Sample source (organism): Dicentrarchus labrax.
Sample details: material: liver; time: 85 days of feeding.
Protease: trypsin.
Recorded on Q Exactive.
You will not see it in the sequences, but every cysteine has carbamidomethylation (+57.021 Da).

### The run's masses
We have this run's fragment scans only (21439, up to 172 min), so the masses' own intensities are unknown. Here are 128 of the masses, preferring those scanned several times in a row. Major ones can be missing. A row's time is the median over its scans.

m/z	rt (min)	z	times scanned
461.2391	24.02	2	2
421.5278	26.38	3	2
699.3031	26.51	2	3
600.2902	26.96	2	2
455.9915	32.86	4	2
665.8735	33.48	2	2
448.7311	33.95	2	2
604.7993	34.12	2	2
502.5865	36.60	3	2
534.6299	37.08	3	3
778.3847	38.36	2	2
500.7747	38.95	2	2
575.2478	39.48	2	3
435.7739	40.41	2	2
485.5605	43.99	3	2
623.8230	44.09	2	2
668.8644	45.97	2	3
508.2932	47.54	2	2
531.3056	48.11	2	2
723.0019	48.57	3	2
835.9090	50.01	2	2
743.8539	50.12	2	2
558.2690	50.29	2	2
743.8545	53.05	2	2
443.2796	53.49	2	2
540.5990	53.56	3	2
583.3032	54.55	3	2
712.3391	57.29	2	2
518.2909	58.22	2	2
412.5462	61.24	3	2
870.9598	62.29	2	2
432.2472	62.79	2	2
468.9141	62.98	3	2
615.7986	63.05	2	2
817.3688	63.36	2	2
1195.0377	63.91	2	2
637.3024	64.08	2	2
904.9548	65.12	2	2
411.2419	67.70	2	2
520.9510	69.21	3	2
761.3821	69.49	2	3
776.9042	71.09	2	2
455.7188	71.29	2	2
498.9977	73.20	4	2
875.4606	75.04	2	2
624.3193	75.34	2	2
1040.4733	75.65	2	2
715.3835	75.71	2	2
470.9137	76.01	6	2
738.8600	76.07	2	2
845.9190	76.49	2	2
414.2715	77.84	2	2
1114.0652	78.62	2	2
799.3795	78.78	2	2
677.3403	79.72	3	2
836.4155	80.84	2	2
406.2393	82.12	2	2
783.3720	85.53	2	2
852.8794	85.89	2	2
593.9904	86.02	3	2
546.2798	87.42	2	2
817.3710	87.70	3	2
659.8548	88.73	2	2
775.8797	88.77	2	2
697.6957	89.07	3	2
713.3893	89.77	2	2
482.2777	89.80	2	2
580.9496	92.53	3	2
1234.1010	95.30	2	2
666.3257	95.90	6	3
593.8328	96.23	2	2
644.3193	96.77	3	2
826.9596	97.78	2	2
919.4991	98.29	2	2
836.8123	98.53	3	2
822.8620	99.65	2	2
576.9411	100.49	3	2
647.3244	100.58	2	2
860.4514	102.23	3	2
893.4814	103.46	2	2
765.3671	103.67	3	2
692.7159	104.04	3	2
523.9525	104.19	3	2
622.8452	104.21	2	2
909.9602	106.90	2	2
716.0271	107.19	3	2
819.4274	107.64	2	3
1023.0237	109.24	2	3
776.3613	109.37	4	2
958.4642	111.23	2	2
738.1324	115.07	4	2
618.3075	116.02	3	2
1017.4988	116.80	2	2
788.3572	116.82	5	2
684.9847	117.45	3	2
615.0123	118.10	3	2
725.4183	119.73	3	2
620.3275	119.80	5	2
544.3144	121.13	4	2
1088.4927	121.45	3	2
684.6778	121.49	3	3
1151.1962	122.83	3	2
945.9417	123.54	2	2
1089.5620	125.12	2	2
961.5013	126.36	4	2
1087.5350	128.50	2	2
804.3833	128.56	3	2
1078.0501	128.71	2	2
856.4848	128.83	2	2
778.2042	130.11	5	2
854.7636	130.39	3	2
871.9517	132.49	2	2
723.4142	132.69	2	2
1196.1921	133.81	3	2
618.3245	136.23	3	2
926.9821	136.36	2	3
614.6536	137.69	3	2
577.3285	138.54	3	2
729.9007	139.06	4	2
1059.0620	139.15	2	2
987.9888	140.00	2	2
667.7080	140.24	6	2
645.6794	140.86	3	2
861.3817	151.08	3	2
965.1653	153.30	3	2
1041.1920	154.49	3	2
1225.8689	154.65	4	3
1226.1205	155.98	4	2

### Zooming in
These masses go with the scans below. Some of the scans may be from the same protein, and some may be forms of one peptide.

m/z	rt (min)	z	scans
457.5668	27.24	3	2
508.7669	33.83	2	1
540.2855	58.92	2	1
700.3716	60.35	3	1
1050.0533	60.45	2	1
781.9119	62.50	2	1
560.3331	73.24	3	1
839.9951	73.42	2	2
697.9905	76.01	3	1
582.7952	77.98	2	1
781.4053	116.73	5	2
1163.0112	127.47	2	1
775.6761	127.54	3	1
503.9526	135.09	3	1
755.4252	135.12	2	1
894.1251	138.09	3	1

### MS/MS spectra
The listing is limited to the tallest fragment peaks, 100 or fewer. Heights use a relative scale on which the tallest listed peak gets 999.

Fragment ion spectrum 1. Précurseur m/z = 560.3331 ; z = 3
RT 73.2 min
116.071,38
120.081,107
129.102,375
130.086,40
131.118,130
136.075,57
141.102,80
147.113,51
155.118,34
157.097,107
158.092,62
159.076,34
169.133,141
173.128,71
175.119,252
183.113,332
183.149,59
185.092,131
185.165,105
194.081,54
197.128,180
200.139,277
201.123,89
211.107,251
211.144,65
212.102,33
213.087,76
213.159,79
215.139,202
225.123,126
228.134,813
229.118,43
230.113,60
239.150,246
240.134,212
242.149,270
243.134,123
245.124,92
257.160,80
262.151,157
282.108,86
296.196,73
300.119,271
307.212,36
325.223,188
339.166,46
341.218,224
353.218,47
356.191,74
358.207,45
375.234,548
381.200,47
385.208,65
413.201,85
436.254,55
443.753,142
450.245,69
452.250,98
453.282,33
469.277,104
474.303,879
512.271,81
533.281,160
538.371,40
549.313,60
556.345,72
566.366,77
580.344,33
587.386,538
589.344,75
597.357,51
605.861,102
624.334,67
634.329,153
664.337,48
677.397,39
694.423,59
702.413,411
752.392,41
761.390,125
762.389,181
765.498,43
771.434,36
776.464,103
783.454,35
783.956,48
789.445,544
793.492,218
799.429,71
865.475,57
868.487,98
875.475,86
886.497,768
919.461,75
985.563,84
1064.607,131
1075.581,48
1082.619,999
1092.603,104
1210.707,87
Assignment: LNLQKPVPSDIVISR, 99%
Source protein: C-1-tetrahydrofolate synthase, cytoplasmic (A0A8C4EMD1)
Assigned peaks: internal PS-CO 157.097; y1-NH3 158.092; internal PV-CO 169.133; internal IS-CO 173.128; y1 175.119; internal IS-H2O 183.113; internal PS 185.092; internal IV-CO 185.165; internal PV 197.128; a2 200.139; internal IS 201.123; b2-NH3 211.107; internal IV 213.159; b2 228.134; internal DI 229.118; internal LQ 242.149; y2-NH3 245.124; internal QK 257.160; y2 262.151; internal PSD-H2O 282.108; internal PSD 300.119; internal KPV 325.223; b3 341.218; internal NLQ 356.191; y3-NH3 358.207; y3 375.234; internal PSDI 413.201; y8++ 443.753; b4-NH3 452.250; internal QKPV 453.282; b4 469.277; y4 474.303; internal PSDIV 512.271; b5-NH3 580.344; y5 587.386; y11++ 605.861; b6-NH3 677.397; b6 694.423; y6 702.413; a7 765.498; y7-H2O 771.434; b7-NH3 776.464; y14++ 783.454; y14++ iso1 783.956; y7 789.445; b7 793.492; y8-H2O 868.487; y8 886.497; y9 985.563; y10-H2O 1064.607; b10-NH3 1075.581; y10 1082.619; b10 1092.603; y11 1210.707

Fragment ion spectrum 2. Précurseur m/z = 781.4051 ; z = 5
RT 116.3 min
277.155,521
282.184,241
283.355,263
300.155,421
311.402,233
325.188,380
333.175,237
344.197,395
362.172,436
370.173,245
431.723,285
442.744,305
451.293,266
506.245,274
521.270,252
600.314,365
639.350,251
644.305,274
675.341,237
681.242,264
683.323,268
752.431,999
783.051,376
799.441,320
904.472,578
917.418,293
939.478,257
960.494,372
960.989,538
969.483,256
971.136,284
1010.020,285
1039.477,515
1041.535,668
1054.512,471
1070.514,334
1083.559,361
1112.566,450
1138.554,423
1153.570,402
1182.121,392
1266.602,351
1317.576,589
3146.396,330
Assignment: DAIKPNLM(ox)QTLEGNPVFVHAGPFANIAHGNSSILADK, 90%
Source protein: C-1-tetrahydrofolate synthase, cytoplasmic (A0A8C4EMD1)
Assigned peaks: b3 300.155; internal PNL 325.188; y3 333.175; internal PVF 344.197; y10++ 521.270; b6 639.350; b7 752.431; y9 904.472; y19++ 960.494; y19++ iso1 960.989; y20++ 1010.020; y10 1041.535; y21++ 1083.559; y11 1112.566

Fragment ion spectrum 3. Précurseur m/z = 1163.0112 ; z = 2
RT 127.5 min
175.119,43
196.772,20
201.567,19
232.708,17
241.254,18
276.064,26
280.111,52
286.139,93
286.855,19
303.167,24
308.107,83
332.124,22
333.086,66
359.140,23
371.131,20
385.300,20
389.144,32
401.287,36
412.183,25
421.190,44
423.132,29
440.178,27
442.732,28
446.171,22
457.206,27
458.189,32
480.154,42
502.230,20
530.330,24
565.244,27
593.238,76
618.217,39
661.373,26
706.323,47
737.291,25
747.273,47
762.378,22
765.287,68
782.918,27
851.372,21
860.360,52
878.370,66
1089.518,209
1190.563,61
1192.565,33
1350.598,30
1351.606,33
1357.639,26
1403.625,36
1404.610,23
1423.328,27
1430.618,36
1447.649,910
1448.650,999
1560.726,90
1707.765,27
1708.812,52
Assignment: GDLGDCFLPCTPNGCMELIR, 99%
Source protein: C-1-tetrahydrofolate synthase, cytoplasmic (A0A8C4EMD1)
Assigned peaks: y1 175.119; internal DC 276.064; internal CF-CO 280.111; b3 286.139; internal CF 308.107; internal GDC 333.086; internal PCT 359.140; y3 401.287; internal CFL 421.190; internal DCF 423.132; b5-H2O 440.178; internal LGDC 446.171; b5 458.189; internal GDCF 480.154; y4 530.330; b6 618.217; y5 661.373; a7 737.291; b7-H2O 747.273; b7 765.287; b8-H2O 860.360; b8 878.370; y9 1089.518; y10 1190.563; y11 1350.598; y11 iso1 1351.606; y12-NH3 1430.618; y12 1447.649; y12 iso1 1448.650; y13 1560.726

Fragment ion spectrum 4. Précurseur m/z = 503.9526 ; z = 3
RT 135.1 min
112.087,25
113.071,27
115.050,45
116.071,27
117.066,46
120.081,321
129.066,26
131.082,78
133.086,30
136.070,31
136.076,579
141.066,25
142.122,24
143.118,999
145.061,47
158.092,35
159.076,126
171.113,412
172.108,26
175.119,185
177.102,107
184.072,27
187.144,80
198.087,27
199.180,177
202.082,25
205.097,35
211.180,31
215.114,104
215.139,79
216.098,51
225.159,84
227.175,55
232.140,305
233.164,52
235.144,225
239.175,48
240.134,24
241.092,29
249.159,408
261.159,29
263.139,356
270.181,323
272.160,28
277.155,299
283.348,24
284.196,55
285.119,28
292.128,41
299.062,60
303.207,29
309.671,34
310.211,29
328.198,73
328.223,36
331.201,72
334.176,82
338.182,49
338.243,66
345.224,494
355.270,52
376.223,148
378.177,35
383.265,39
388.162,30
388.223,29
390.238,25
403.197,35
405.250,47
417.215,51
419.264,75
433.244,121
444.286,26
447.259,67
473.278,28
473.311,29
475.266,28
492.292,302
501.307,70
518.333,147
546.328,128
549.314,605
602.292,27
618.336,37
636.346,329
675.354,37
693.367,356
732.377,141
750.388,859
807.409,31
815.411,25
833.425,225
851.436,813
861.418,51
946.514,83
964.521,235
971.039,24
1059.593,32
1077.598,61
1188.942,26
Assignment: GLVYLITGGSGFLGR, 99%
Source protein: Hydroxy-delta-5-steroid dehydrogenase, 3 beta- and steroid delta-isomerase (hsd3b7, A0A8C4ES60)
Assigned peaks: immonium R-NH3 112.087; internal GG 115.050; internal GS-CO 117.066; immonium F 120.081; internal TG-CO 131.082; immonium Y 136.076; internal TG-H2O 141.066; a2 143.118; internal GS 145.061; y1-NH3 158.092; internal TG 159.076; b2 171.113; y1 175.119; internal GF-CO 177.102; internal GGS-H2O 184.072; internal IT-CO 187.144; internal TGG-H2O 198.087; internal LI-CO 199.180; internal GGS 202.082; internal GF 205.097; y2-NH3 215.114; internal IT 215.139; internal TGG 216.098; internal LI 227.175; y2 232.140; internal FL-CO 233.164; internal VY-CO 235.144; internal YL-CO 249.159; internal FL 261.159; internal VY 263.139; b3 270.181; internal ITG 272.160; internal YL 277.155; internal SGF 292.128; y6-H2O++ 309.671; internal LIT-H2O 310.211; y3-NH3 328.198; internal LIT 328.223; y7-H2O++ 338.182; y3 345.224; internal LVY 376.223; internal YLI 390.238; a4 405.250; y9-H2O++ 417.215; b4 433.244; y4-NH3 475.266; y4 492.292; a5 518.333; b5 546.328; y5 549.314; y6-H2O 618.336; y6 636.346; y7-H2O 675.354; y7 693.367; y8-H2O 732.377; y8 750.388; y9-H2O 833.425; y9 851.436; y10-H2O 946.514; y10 964.521; y11-H2O 1059.593; y11 1077.598

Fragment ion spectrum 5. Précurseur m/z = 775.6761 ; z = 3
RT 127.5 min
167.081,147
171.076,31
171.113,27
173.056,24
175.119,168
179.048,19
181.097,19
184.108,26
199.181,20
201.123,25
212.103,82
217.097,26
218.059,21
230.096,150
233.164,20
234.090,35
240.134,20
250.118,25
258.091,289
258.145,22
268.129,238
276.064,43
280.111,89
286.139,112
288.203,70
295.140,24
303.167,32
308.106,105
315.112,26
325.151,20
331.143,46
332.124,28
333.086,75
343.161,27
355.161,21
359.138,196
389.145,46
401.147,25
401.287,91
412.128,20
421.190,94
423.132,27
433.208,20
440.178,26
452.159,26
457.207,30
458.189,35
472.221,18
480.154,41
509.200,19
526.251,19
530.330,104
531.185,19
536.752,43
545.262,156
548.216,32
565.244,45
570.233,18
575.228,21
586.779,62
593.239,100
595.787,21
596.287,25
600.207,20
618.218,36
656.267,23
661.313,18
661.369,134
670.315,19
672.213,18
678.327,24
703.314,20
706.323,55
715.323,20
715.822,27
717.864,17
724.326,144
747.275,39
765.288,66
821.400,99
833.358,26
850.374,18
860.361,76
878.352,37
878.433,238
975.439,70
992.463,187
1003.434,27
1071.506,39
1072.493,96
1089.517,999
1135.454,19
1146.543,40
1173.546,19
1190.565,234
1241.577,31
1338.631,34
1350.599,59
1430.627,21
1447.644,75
Same neutral mass as scan 3, in a different charge state and at about the same time. Shared peaks include that scan's y1, y3, y4, y5, y9, y10, y11 and y12.
Assignment: GDLGDCFLPCTPNGCMELIR, 99%
Source protein: C-1-tetrahydrofolate synthase, cytoplasmic (A0A8C4EMD1)
Assigned peaks: internal LG 171.113; b2 173.056; y1 175.119; internal PN-CO 184.108; internal PN 212.103; internal GC 218.059; internal PC-CO 230.096; internal PC 258.091; a3 258.145; b3-H2O 268.129; internal DC 276.064; internal CF-CO 280.111; b3 286.139; y2 288.203; internal CF 308.106; b4-H2O 325.151; internal GDC 333.086; b4 343.161; internal PCT 359.138; y3 401.287; internal CFL 421.190; internal DCF 423.132; b5-H2O 440.178; b5 458.189; internal LPCT 472.221; internal GDCF 480.154; y4 530.330; y9-NH3++ 536.752; y9++ 545.262; internal PCTPN 570.233; y10-H2O++ 586.779; y10++ 595.787; y10++ iso1 596.287; b6-H2O 600.207; b6 618.218; y5 661.369; y12-H2O++ 715.323; y12-H2O++ iso1 715.822; y12++ 724.326; b7-H2O 747.275; b7 765.288; y6 821.400; b8-H2O 860.361; y8 992.463; y9-H2O 1071.506; y9-NH3 1072.493; y9 1089.517; b10 1135.454; y10-NH3 1173.546; y10 1190.565; y11 1350.599; y12-NH3 1430.627; y12 1447.644

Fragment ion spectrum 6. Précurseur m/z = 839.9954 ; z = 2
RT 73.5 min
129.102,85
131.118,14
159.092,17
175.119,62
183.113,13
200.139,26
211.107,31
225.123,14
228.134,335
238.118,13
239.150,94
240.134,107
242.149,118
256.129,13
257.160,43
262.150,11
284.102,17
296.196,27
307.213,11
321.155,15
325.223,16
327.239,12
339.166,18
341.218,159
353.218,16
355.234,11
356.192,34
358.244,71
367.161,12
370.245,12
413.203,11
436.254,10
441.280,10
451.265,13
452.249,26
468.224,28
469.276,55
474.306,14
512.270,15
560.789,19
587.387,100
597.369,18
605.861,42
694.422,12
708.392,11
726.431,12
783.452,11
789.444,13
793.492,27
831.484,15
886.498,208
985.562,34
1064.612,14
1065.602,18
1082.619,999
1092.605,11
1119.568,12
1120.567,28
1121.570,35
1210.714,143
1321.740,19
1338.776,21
The same neutral mass as scan 1, at another charge and at about the same time. Recurring here: scan 1's y5, y7, y8, y9, y10, y11, y11++ and y14++.
Assignment: LNLQKPVPSDIVISR, 99%
Source protein: C-1-tetrahydrofolate synthase, cytoplasmic (A0A8C4EMD1)
Assigned peaks: y1 175.119; a2 200.139; b2-NH3 211.107; b2 228.134; internal LQ 242.149; internal QK 257.160; y2 262.150; internal KPV 325.223; b3 341.218; internal NLQ 356.192; internal LQK 370.245; internal PSDI 413.203; a4 441.280; b4-H2O 451.265; b4-NH3 452.249; b4 469.276; y4 474.306; internal PSDIV 512.270; y5 587.387; b5 597.369; y11++ 605.861; b6 694.422; y13++ 726.431; y14++ 783.452; y7 789.444; b7 793.492; prec-NH3++ 831.484; y8 886.498; y9 985.562; y10-H2O 1064.612; y10 1082.619; b10 1092.605; y11 1210.714; y12-NH3 1321.740; y12 1338.776

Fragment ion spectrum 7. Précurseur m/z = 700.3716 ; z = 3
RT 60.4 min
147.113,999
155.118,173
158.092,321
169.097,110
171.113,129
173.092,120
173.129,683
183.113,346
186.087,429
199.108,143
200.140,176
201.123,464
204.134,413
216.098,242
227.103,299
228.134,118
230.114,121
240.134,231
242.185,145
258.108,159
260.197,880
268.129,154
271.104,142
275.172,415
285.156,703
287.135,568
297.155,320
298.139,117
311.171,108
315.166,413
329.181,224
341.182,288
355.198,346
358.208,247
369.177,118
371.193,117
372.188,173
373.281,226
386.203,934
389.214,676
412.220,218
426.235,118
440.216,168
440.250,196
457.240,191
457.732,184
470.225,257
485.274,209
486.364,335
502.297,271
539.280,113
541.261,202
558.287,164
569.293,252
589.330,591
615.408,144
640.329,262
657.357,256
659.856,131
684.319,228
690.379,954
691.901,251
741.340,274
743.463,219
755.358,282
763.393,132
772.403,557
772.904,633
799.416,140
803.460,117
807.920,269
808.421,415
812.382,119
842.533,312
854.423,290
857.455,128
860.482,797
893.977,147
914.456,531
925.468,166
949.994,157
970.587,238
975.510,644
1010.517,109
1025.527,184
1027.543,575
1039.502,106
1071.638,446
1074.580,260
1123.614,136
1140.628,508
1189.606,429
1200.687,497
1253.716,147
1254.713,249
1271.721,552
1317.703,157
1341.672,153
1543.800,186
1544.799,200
Assignment: VTNAVAPEKDVDGLTSINAGK, 99%
Source protein: C-1-tetrahydrofolate synthase, cytoplasmic (A0A8C4EMD1)
Assigned peaks: y1 147.113; internal NA-CO 158.092; internal AP 169.097; internal AV 171.113; a2 173.129; b2-H2O 183.113; internal NA 186.087; internal PE-CO 199.108; b2 201.123; y2 204.134; internal TN 216.098; internal PE 227.103; internal IN 228.134; y3 275.172; internal NAV 285.156; internal TNA 287.135; b3-H2O 297.155; b3-NH3 298.139; b3 315.166; internal PEK 355.198; a4 358.208; b4-NH3 369.177; y4-NH3 372.188; b4 386.203; y4 389.214; internal APEK 426.235; internal PEKD 470.225; b5 485.274; y5 502.297; b6-NH3 539.280; internal PEKDV 569.293; y6 589.330; internal PEKDVD 684.319; y7 690.379; y15-H2O++ 763.393; y15++ 772.403; y15++ iso1 772.904; y8 803.460; y16++ 807.920; y16++ iso1 808.421; y17++ 857.455; y9 860.482; y19++ 949.994; y10 975.510; b10 1025.527; y11 1074.580; y12 1189.606; y13 1317.703; y15 1543.800; y15 iso1 1544.799
Likely also present: KAETQVQELLLK (2+), giving b2 200.140; y2 260.197; b3 329.181; y3 373.281; y4 486.364; b5 558.287; y5 615.408; b6 657.357; y6 743.463; y7 842.533; b8 914.456; y8 970.587; b9 1027.543; y9 1071.638; b10 1140.628; y10 1200.687; b11 1253.716; y11 1271.721

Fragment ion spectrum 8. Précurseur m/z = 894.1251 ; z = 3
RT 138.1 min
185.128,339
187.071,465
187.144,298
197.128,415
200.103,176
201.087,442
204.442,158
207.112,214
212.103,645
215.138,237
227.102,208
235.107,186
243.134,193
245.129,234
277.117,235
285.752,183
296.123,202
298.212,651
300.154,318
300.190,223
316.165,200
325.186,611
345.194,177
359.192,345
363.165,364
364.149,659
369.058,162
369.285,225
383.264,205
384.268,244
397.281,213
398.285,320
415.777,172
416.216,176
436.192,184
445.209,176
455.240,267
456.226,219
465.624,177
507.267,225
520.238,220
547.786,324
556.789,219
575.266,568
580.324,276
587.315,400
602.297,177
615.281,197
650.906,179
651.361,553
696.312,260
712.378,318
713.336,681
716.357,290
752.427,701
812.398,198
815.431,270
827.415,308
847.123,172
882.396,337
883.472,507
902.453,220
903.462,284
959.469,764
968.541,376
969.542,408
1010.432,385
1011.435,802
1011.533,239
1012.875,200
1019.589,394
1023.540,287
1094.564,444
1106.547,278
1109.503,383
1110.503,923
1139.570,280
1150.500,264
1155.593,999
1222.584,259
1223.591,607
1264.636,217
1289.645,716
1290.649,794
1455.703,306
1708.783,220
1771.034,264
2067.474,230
Assignment: DAIKPNLMQTLEGNPVFVHAGPFAN, 90%
Source protein: C-1-tetrahydrofolate synthase, cytoplasmic (A0A8C4EMD1)
Assigned peaks: b2 187.071; b3 300.154; internal PFA 316.165; internal PNL 325.186; internal FVHA 455.240; internal PNLM 456.226; b10-H2O++ 547.786; b10++ 556.789; internal PVFVH 580.324; internal PVFVHA 651.361; y7-NH3 696.312; y7 713.336; b7 752.427; y8 812.398; b8 883.472; y9 959.469; b9 1011.533; b10-H2O 1094.564; y11 1155.593; y14 1455.703

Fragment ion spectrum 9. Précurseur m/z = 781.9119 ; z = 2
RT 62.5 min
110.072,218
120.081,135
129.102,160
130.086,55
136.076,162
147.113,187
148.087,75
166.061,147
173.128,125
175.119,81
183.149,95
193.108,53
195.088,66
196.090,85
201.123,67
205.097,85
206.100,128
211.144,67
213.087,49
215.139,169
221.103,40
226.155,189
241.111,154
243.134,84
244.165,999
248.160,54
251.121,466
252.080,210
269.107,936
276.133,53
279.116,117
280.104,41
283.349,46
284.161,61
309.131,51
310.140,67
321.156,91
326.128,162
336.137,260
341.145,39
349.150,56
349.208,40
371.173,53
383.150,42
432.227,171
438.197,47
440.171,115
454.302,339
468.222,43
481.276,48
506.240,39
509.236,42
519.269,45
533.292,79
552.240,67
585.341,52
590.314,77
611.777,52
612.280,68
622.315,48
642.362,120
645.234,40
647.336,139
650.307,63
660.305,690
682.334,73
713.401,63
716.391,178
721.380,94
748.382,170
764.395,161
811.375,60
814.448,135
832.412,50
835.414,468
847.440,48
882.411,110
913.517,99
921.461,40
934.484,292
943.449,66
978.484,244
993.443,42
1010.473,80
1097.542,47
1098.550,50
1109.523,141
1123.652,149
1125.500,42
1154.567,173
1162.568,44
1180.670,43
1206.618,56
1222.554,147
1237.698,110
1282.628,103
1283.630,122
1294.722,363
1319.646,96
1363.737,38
Assignment: MHGGGPIVTAGMPLPK, 99%
Source protein: C-1-tetrahydrofolate synthase, cytoplasmic (A0A8C4EMD1)
Assigned peaks: immonium H 110.072; y1-H2O 129.102; y1-NH3 130.086; y1 147.113; y2-H2O 226.155; a2 241.111; y2 244.165; b2 269.107; internal HGGG 309.131; b3 326.128; b4 383.150; b5 440.171; y4 454.302; y5 585.341; a7 622.315; y6 642.362; b7 650.307; y7 713.401; y15++ 716.391; y8 814.448; b9-H2O 832.412; y9 913.517; b10 921.461; b11 978.484; b12 1109.523; y11 1123.652; y12 1180.670; y13 1237.698; y14 1294.722
Likely also present: MFGAGYVSTGGPSTTK (2+), giving y2 248.160; b2 279.116; b3 336.137; y3 349.208; y5 533.292; y6 590.314; y7 647.336; y8 748.382; y9 835.414; y10 934.484; y11 1097.542; b12 1125.500; y12 1154.567; y14 1282.628

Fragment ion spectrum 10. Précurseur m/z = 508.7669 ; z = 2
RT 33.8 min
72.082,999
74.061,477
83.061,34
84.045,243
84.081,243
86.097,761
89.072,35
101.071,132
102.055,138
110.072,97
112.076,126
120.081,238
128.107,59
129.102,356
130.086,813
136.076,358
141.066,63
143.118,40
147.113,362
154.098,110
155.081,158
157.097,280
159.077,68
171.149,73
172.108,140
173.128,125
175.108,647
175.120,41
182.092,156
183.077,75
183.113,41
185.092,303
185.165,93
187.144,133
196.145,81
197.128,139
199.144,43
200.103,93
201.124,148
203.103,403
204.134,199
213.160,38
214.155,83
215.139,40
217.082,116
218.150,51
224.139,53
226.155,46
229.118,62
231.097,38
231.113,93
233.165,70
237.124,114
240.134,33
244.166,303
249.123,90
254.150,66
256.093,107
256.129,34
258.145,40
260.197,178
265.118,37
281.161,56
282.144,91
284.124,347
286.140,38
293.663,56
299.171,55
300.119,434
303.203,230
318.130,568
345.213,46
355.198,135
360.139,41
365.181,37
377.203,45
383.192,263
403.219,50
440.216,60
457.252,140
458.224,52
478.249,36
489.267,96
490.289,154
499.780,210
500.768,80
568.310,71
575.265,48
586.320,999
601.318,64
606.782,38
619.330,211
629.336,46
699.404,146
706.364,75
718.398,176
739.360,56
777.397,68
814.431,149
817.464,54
Assignment: TTDLPGEVGK, 99%
Source protein: C-1-tetrahydrofolate synthase, cytoplasmic (A0A8C4EMD1)
Assigned peaks: immonium V 72.082; a1 74.061; immonium E-H2O 84.045; immonium K-NH3 84.081; immonium L/I 86.097; immonium E 102.055; y1-H2O 129.102; y1-NH3 130.086; y1 147.113; internal PG 155.081; internal VG 157.097; a2 175.108; b2-H2O 185.092; internal DL-CO 201.124; b2 203.103; y2 204.134; internal TD 217.082; internal DL 229.118; internal PGE 284.124; internal GEV 286.140; y6++ 293.663; b3-H2O 300.119; y3 303.203; b3 318.130; internal DLPG 383.192; internal PGEVG 440.216; y5 489.267; y6-H2O 568.310; y6 586.320; y7 699.404; y8 814.431

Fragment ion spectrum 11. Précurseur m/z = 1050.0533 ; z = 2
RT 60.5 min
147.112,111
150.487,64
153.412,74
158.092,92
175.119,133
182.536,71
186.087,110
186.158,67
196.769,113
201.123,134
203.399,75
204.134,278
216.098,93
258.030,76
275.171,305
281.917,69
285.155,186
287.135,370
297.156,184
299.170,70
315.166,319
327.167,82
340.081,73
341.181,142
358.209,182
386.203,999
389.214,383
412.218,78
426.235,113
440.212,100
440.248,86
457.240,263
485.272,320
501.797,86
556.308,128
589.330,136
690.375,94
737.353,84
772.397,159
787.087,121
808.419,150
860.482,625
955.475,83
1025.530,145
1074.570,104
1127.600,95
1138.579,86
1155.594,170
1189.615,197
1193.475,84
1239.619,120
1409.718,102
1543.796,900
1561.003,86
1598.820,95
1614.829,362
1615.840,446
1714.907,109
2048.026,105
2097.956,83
The same neutral mass as scan 7, at another charge and at about the same time. Shared peaks include that scan's y4, y6, y7, y9, y11, y12, y15 and y15++.
Assignment: VTNAVAPEKDVDGLTSINAGK, 99%
Source protein: C-1-tetrahydrofolate synthase, cytoplasmic (A0A8C4EMD1)
Assigned peaks: y1 147.112; internal NA-CO 158.092; internal NA 186.087; b2 201.123; y2 204.134; internal TN 216.098; y3 275.171; internal NAV 285.155; internal TNA 287.135; b3-H2O 297.156; internal INA 299.170; b3 315.166; a4 358.209; b4 386.203; y4 389.214; internal APEK 426.235; b5 485.272; b6 556.308; y6 589.330; y7 690.375; y15++ 772.397; y9 860.482; b10 1025.530; y11 1074.570; y12 1189.615; b12 1239.619; b14 1409.718; y15 1543.796; y16 1614.829; y16 iso1 1615.840

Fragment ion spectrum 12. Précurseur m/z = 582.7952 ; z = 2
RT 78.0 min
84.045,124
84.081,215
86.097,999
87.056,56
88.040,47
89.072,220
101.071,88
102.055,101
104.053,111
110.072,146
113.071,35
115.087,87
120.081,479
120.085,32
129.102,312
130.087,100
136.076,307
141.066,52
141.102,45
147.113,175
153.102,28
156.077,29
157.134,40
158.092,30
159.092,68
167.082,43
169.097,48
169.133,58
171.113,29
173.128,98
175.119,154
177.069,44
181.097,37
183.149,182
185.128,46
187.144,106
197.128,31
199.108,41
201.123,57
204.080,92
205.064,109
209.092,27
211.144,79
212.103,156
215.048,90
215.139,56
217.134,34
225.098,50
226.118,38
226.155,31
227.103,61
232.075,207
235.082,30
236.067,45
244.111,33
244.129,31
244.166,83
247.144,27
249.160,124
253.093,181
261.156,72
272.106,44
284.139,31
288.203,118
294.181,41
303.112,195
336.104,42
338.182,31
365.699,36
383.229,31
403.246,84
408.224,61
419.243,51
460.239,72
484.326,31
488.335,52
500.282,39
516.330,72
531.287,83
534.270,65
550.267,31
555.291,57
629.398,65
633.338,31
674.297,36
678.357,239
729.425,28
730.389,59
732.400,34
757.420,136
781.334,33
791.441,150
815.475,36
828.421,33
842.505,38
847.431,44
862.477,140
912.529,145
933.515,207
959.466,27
Assignment: ACAALFNELR, 99%
Source protein: Iron-sulfur clusters transporter ABCB7, mitochondrial (abcb7, A0A8C4EIC5)
Assigned peaks: immonium E-H2O 84.045; immonium L/I 86.097; immonium N 87.056; immonium E 102.055; immonium F 120.081; y1-NH3 158.092; y1 175.119; a2 204.080; b2 232.075; y2 288.203; b3 303.112; y4 531.287; y5 678.357; y6 791.441; y7 862.477; y8 933.515

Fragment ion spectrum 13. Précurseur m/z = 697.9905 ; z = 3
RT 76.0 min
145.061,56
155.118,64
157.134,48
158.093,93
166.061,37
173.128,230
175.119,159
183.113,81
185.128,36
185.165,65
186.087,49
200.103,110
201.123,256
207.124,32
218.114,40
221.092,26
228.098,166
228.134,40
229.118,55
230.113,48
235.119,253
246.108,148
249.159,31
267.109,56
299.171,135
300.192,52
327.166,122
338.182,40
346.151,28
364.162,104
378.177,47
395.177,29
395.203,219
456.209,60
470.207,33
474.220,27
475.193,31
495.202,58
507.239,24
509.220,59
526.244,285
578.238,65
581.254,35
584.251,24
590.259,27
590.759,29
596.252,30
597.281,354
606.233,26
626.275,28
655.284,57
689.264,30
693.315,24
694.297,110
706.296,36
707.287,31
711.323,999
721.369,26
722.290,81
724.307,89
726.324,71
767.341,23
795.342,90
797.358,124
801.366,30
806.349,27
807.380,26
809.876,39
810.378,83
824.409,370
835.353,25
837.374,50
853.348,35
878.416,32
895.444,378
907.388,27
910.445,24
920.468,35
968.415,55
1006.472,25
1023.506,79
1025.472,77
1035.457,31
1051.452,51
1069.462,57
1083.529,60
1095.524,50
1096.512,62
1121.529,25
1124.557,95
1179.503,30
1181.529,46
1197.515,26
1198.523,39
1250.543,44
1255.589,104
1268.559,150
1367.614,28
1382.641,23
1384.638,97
Assignment: SGTVEPHEMTQAINAMGYR, 99%
Source protein: Grancalcin (gca, A0A8P4KTW0)
Assigned peaks: b2 145.061; internal AI-CO 157.134; y1-NH3 158.093; internal TV-CO 173.128; y1 175.119; internal TV-H2O 183.113; internal AI 185.128; internal NA 186.087; internal QA 200.103; internal TV 201.123; internal PH-CO 207.124; a3 218.114; internal GY 221.092; b3-H2O 228.098; internal IN 228.134; internal VE 229.118; internal TQ 230.113; internal PH 235.119; b3 246.108; internal HE 267.109; internal AIN 299.171; b4-H2O 327.166; y2 338.182; internal EPH-H2O 346.151; internal EPH 364.162; y3-NH3 378.177; y3 395.203; b5-H2O 456.209; b5 474.220; internal PHEM 495.202; y4-NH3 509.220; y4 526.244; b11-H2O++ 590.259; b11-H2O++ iso1 590.759; internal PHEMT 596.252; y5 597.281; b12-NH3++ 626.275; y6-NH3 694.297; y6 711.323; internal PHEMTQ 724.307; y14-NH3++ 801.366; y7-NH3 807.380; y14++ 809.876; y7 824.409; b8 837.374; y8-NH3 878.416; y8 895.444; b9 968.415; y9-NH3 1006.472; y9 1023.506; b10-H2O 1051.452; b10 1069.462; y10 1124.557; b11-H2O 1179.503; b11 1197.515; b12-H2O 1250.543; y11 1255.589; b12 1268.559; y12-NH3 1367.614; y12 1384.638

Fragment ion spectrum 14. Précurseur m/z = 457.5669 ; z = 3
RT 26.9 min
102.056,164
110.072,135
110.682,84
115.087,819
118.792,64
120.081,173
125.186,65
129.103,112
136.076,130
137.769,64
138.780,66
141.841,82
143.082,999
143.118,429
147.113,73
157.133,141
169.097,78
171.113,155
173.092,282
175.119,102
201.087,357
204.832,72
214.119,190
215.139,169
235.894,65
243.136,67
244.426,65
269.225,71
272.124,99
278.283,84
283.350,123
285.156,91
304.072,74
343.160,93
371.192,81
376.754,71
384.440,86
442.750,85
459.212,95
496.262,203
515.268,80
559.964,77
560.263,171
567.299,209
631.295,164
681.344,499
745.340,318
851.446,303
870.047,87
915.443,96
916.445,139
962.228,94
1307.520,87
Assignment: AAAEIGINATHM(ox)R, 99%
Source protein: C-1-tetrahydrofolate synthase, cytoplasmic (A0A8C4EMD1)
Assigned peaks: immonium E 102.056; immonium H 110.072; a2 115.087; b2 143.082; y1 175.119; b3 214.119; y4-NH3++ 272.124; internal GIN 285.156; b4 343.160; internal AEIG 371.192; y3 459.212; y4-CH4SO 496.262; y4 560.263; y5-CH4SO 567.299; y5 631.295; y6-CH4SO 681.344; y6 745.340; y8-CH4SO 851.446; y8 915.443

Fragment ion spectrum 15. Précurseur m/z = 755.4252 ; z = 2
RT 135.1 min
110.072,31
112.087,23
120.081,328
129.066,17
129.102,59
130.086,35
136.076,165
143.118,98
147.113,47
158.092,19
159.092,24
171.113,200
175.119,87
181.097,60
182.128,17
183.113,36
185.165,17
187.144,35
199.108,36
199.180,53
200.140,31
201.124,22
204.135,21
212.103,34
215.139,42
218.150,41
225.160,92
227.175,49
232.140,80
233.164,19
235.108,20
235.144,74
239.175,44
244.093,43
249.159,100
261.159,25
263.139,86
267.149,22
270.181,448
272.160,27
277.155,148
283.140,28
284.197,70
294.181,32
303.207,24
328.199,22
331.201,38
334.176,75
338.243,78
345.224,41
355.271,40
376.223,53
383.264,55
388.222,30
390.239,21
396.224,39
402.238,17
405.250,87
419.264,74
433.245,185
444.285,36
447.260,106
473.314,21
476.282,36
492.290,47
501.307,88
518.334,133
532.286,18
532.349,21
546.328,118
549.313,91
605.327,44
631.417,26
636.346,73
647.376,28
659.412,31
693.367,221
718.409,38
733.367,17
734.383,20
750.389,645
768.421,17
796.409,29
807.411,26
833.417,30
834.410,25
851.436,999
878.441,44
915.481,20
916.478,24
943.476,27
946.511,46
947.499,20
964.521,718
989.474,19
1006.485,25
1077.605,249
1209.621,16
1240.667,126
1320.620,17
Same neutral mass as scan 4, in a different charge state and at about the same time. The peaks in common include that scan's y4, y5, y6, y7, y8, y9, y10 and y11.
Assignment: GLVYLITGGSGFLGR, 99%
Source protein: Hydroxy-delta-5-steroid dehydrogenase, 3 beta- and steroid delta-isomerase (hsd3b7, A0A8C4ES60)
Assigned peaks: immonium R-NH3 112.087; immonium F 120.081; immonium Y 136.076; a2 143.118; y1-NH3 158.092; b2 171.113; y1 175.119; internal IT-CO 187.144; internal LI-CO 199.180; internal IT 215.139; internal LI 227.175; y2 232.140; internal FL-CO 233.164; internal VY-CO 235.144; internal YL-CO 249.159; internal FL 261.159; internal VY 263.139; b3 270.181; internal ITG 272.160; internal YL 277.155; y3-NH3 328.199; y3 345.224; internal LVY 376.223; internal YLI 390.239; a4 405.250; b4 433.245; y4 492.290; a5 518.334; y5-NH3 532.286; b5 546.328; y5 549.313; a6 631.417; y6 636.346; b6 659.412; y7 693.367; y8-NH3 733.367; y8 750.389; y9-NH3 834.410; y9 851.436; y10-H2O 946.511; y10-NH3 947.499; y10 964.521; y11 1077.605; y12 1240.667

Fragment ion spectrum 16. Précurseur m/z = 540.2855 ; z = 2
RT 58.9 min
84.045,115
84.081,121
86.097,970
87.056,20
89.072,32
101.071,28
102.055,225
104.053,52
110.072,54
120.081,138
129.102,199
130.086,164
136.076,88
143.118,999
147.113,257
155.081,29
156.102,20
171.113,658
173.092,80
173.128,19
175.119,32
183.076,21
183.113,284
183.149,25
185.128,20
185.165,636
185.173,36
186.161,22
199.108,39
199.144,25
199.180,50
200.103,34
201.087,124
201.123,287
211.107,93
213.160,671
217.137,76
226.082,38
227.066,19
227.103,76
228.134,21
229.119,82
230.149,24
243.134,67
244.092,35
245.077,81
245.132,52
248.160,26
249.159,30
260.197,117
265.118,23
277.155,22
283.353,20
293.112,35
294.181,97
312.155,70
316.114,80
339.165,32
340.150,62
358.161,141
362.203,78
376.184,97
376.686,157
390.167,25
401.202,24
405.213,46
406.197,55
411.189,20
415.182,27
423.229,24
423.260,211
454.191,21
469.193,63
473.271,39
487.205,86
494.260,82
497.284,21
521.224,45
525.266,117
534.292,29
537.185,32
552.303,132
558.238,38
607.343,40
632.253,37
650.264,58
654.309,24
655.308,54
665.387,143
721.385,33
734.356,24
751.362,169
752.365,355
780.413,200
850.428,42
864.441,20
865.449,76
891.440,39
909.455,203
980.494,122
Assignment: VAEDIEYLK, 99%
Source protein: NADH dehydrogenase [ubiquinone] 1 alpha subcomplex subunit 10, mitochondrial (ndufa10, A0A8P4GQC3)
Assigned peaks: immonium E-H2O 84.045; immonium K-NH3 84.081; immonium L/I 86.097; immonium E 102.055; y1-H2O 129.102; y1-NH3 130.086; immonium Y 136.076; a2 143.118; y1 147.113; b2 171.113; y2 260.197; internal AED 316.114; internal EDI-H2O 340.150; internal EDI 358.161; internal IEY 406.197; b4 415.182; y3 423.260; internal EDIE 487.205; internal DIEY 521.224; y4-H2O 534.292; y4 552.303; y5 665.387; y6 780.413; y7-H2O 891.440; y7 909.455; y8 980.494

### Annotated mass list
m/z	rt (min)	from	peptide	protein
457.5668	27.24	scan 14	AAAEIGINATHM(ox)R	C-1-tetrahydrofolate synthase, cytoplasmic (A0A8C4EMD1)
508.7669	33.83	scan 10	TTDLPGEVGK	C-1-tetrahydrofolate synthase, cytoplasmic (A0A8C4EMD1)
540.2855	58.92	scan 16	VAEDIEYLK	ndufa10
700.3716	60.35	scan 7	VTNAVAPEKDVDGLTSINAGK	C-1-tetrahydrofolate synthase, cytoplasmic (A0A8C4EMD1)
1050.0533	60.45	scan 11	VTNAVAPEKDVDGLTSINAGK	C-1-tetrahydrofolate synthase, cytoplasmic (A0A8C4EMD1)
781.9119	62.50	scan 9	MHGGGPIVTAGMPLPK	C-1-tetrahydrofolate synthase, cytoplasmic (A0A8C4EMD1)
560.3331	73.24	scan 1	LNLQKPVPSDIVISR	C-1-tetrahydrofolate synthase, cytoplasmic (A0A8C4EMD1)
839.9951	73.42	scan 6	LNLQKPVPSDIVISR	C-1-tetrahydrofolate synthase, cytoplasmic (A0A8C4EMD1)
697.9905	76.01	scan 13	SGTVEPHEMTQAINAMGYR	gca
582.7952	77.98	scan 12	ACAALFNELR	abcb7
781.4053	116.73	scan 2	DAIKPNLM(ox)QTLEGNPVFVHAGPFANIAHGNSSILADK	C-1-tetrahydrofolate synthase, cytoplasmic (A0A8C4EMD1)
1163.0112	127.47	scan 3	GDLGDCFLPCTPNGCMELIR	C-1-tetrahydrofolate synthase, cytoplasmic (A0A8C4EMD1)
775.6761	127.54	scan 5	GDLGDCFLPCTPNGCMELIR	C-1-tetrahydrofolate synthase, cytoplasmic (A0A8C4EMD1)
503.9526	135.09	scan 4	GLVYLITGGSGFLGR	hsd3b7
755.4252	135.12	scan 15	GLVYLITGGSGFLGR	hsd3b7
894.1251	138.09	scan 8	DAIKPNLMQTLEGNPVFVHAGPFAN	C-1-tetrahydrofolate synthase, cytoplasmic (A0A8C4EMD1)

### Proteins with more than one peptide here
- Scans 1, 2, 3, 5, 6, 7, 8, 9, 10, 11 and 14: 8 peptides of C-1-tetrahydrofolate synthase, cytoplasmic (A0A8C4EMD1). These scans cover residues 85-97, 140-160, 164-183, 225-234, 336-350, 643-679 and 732-747 of its 961 residues.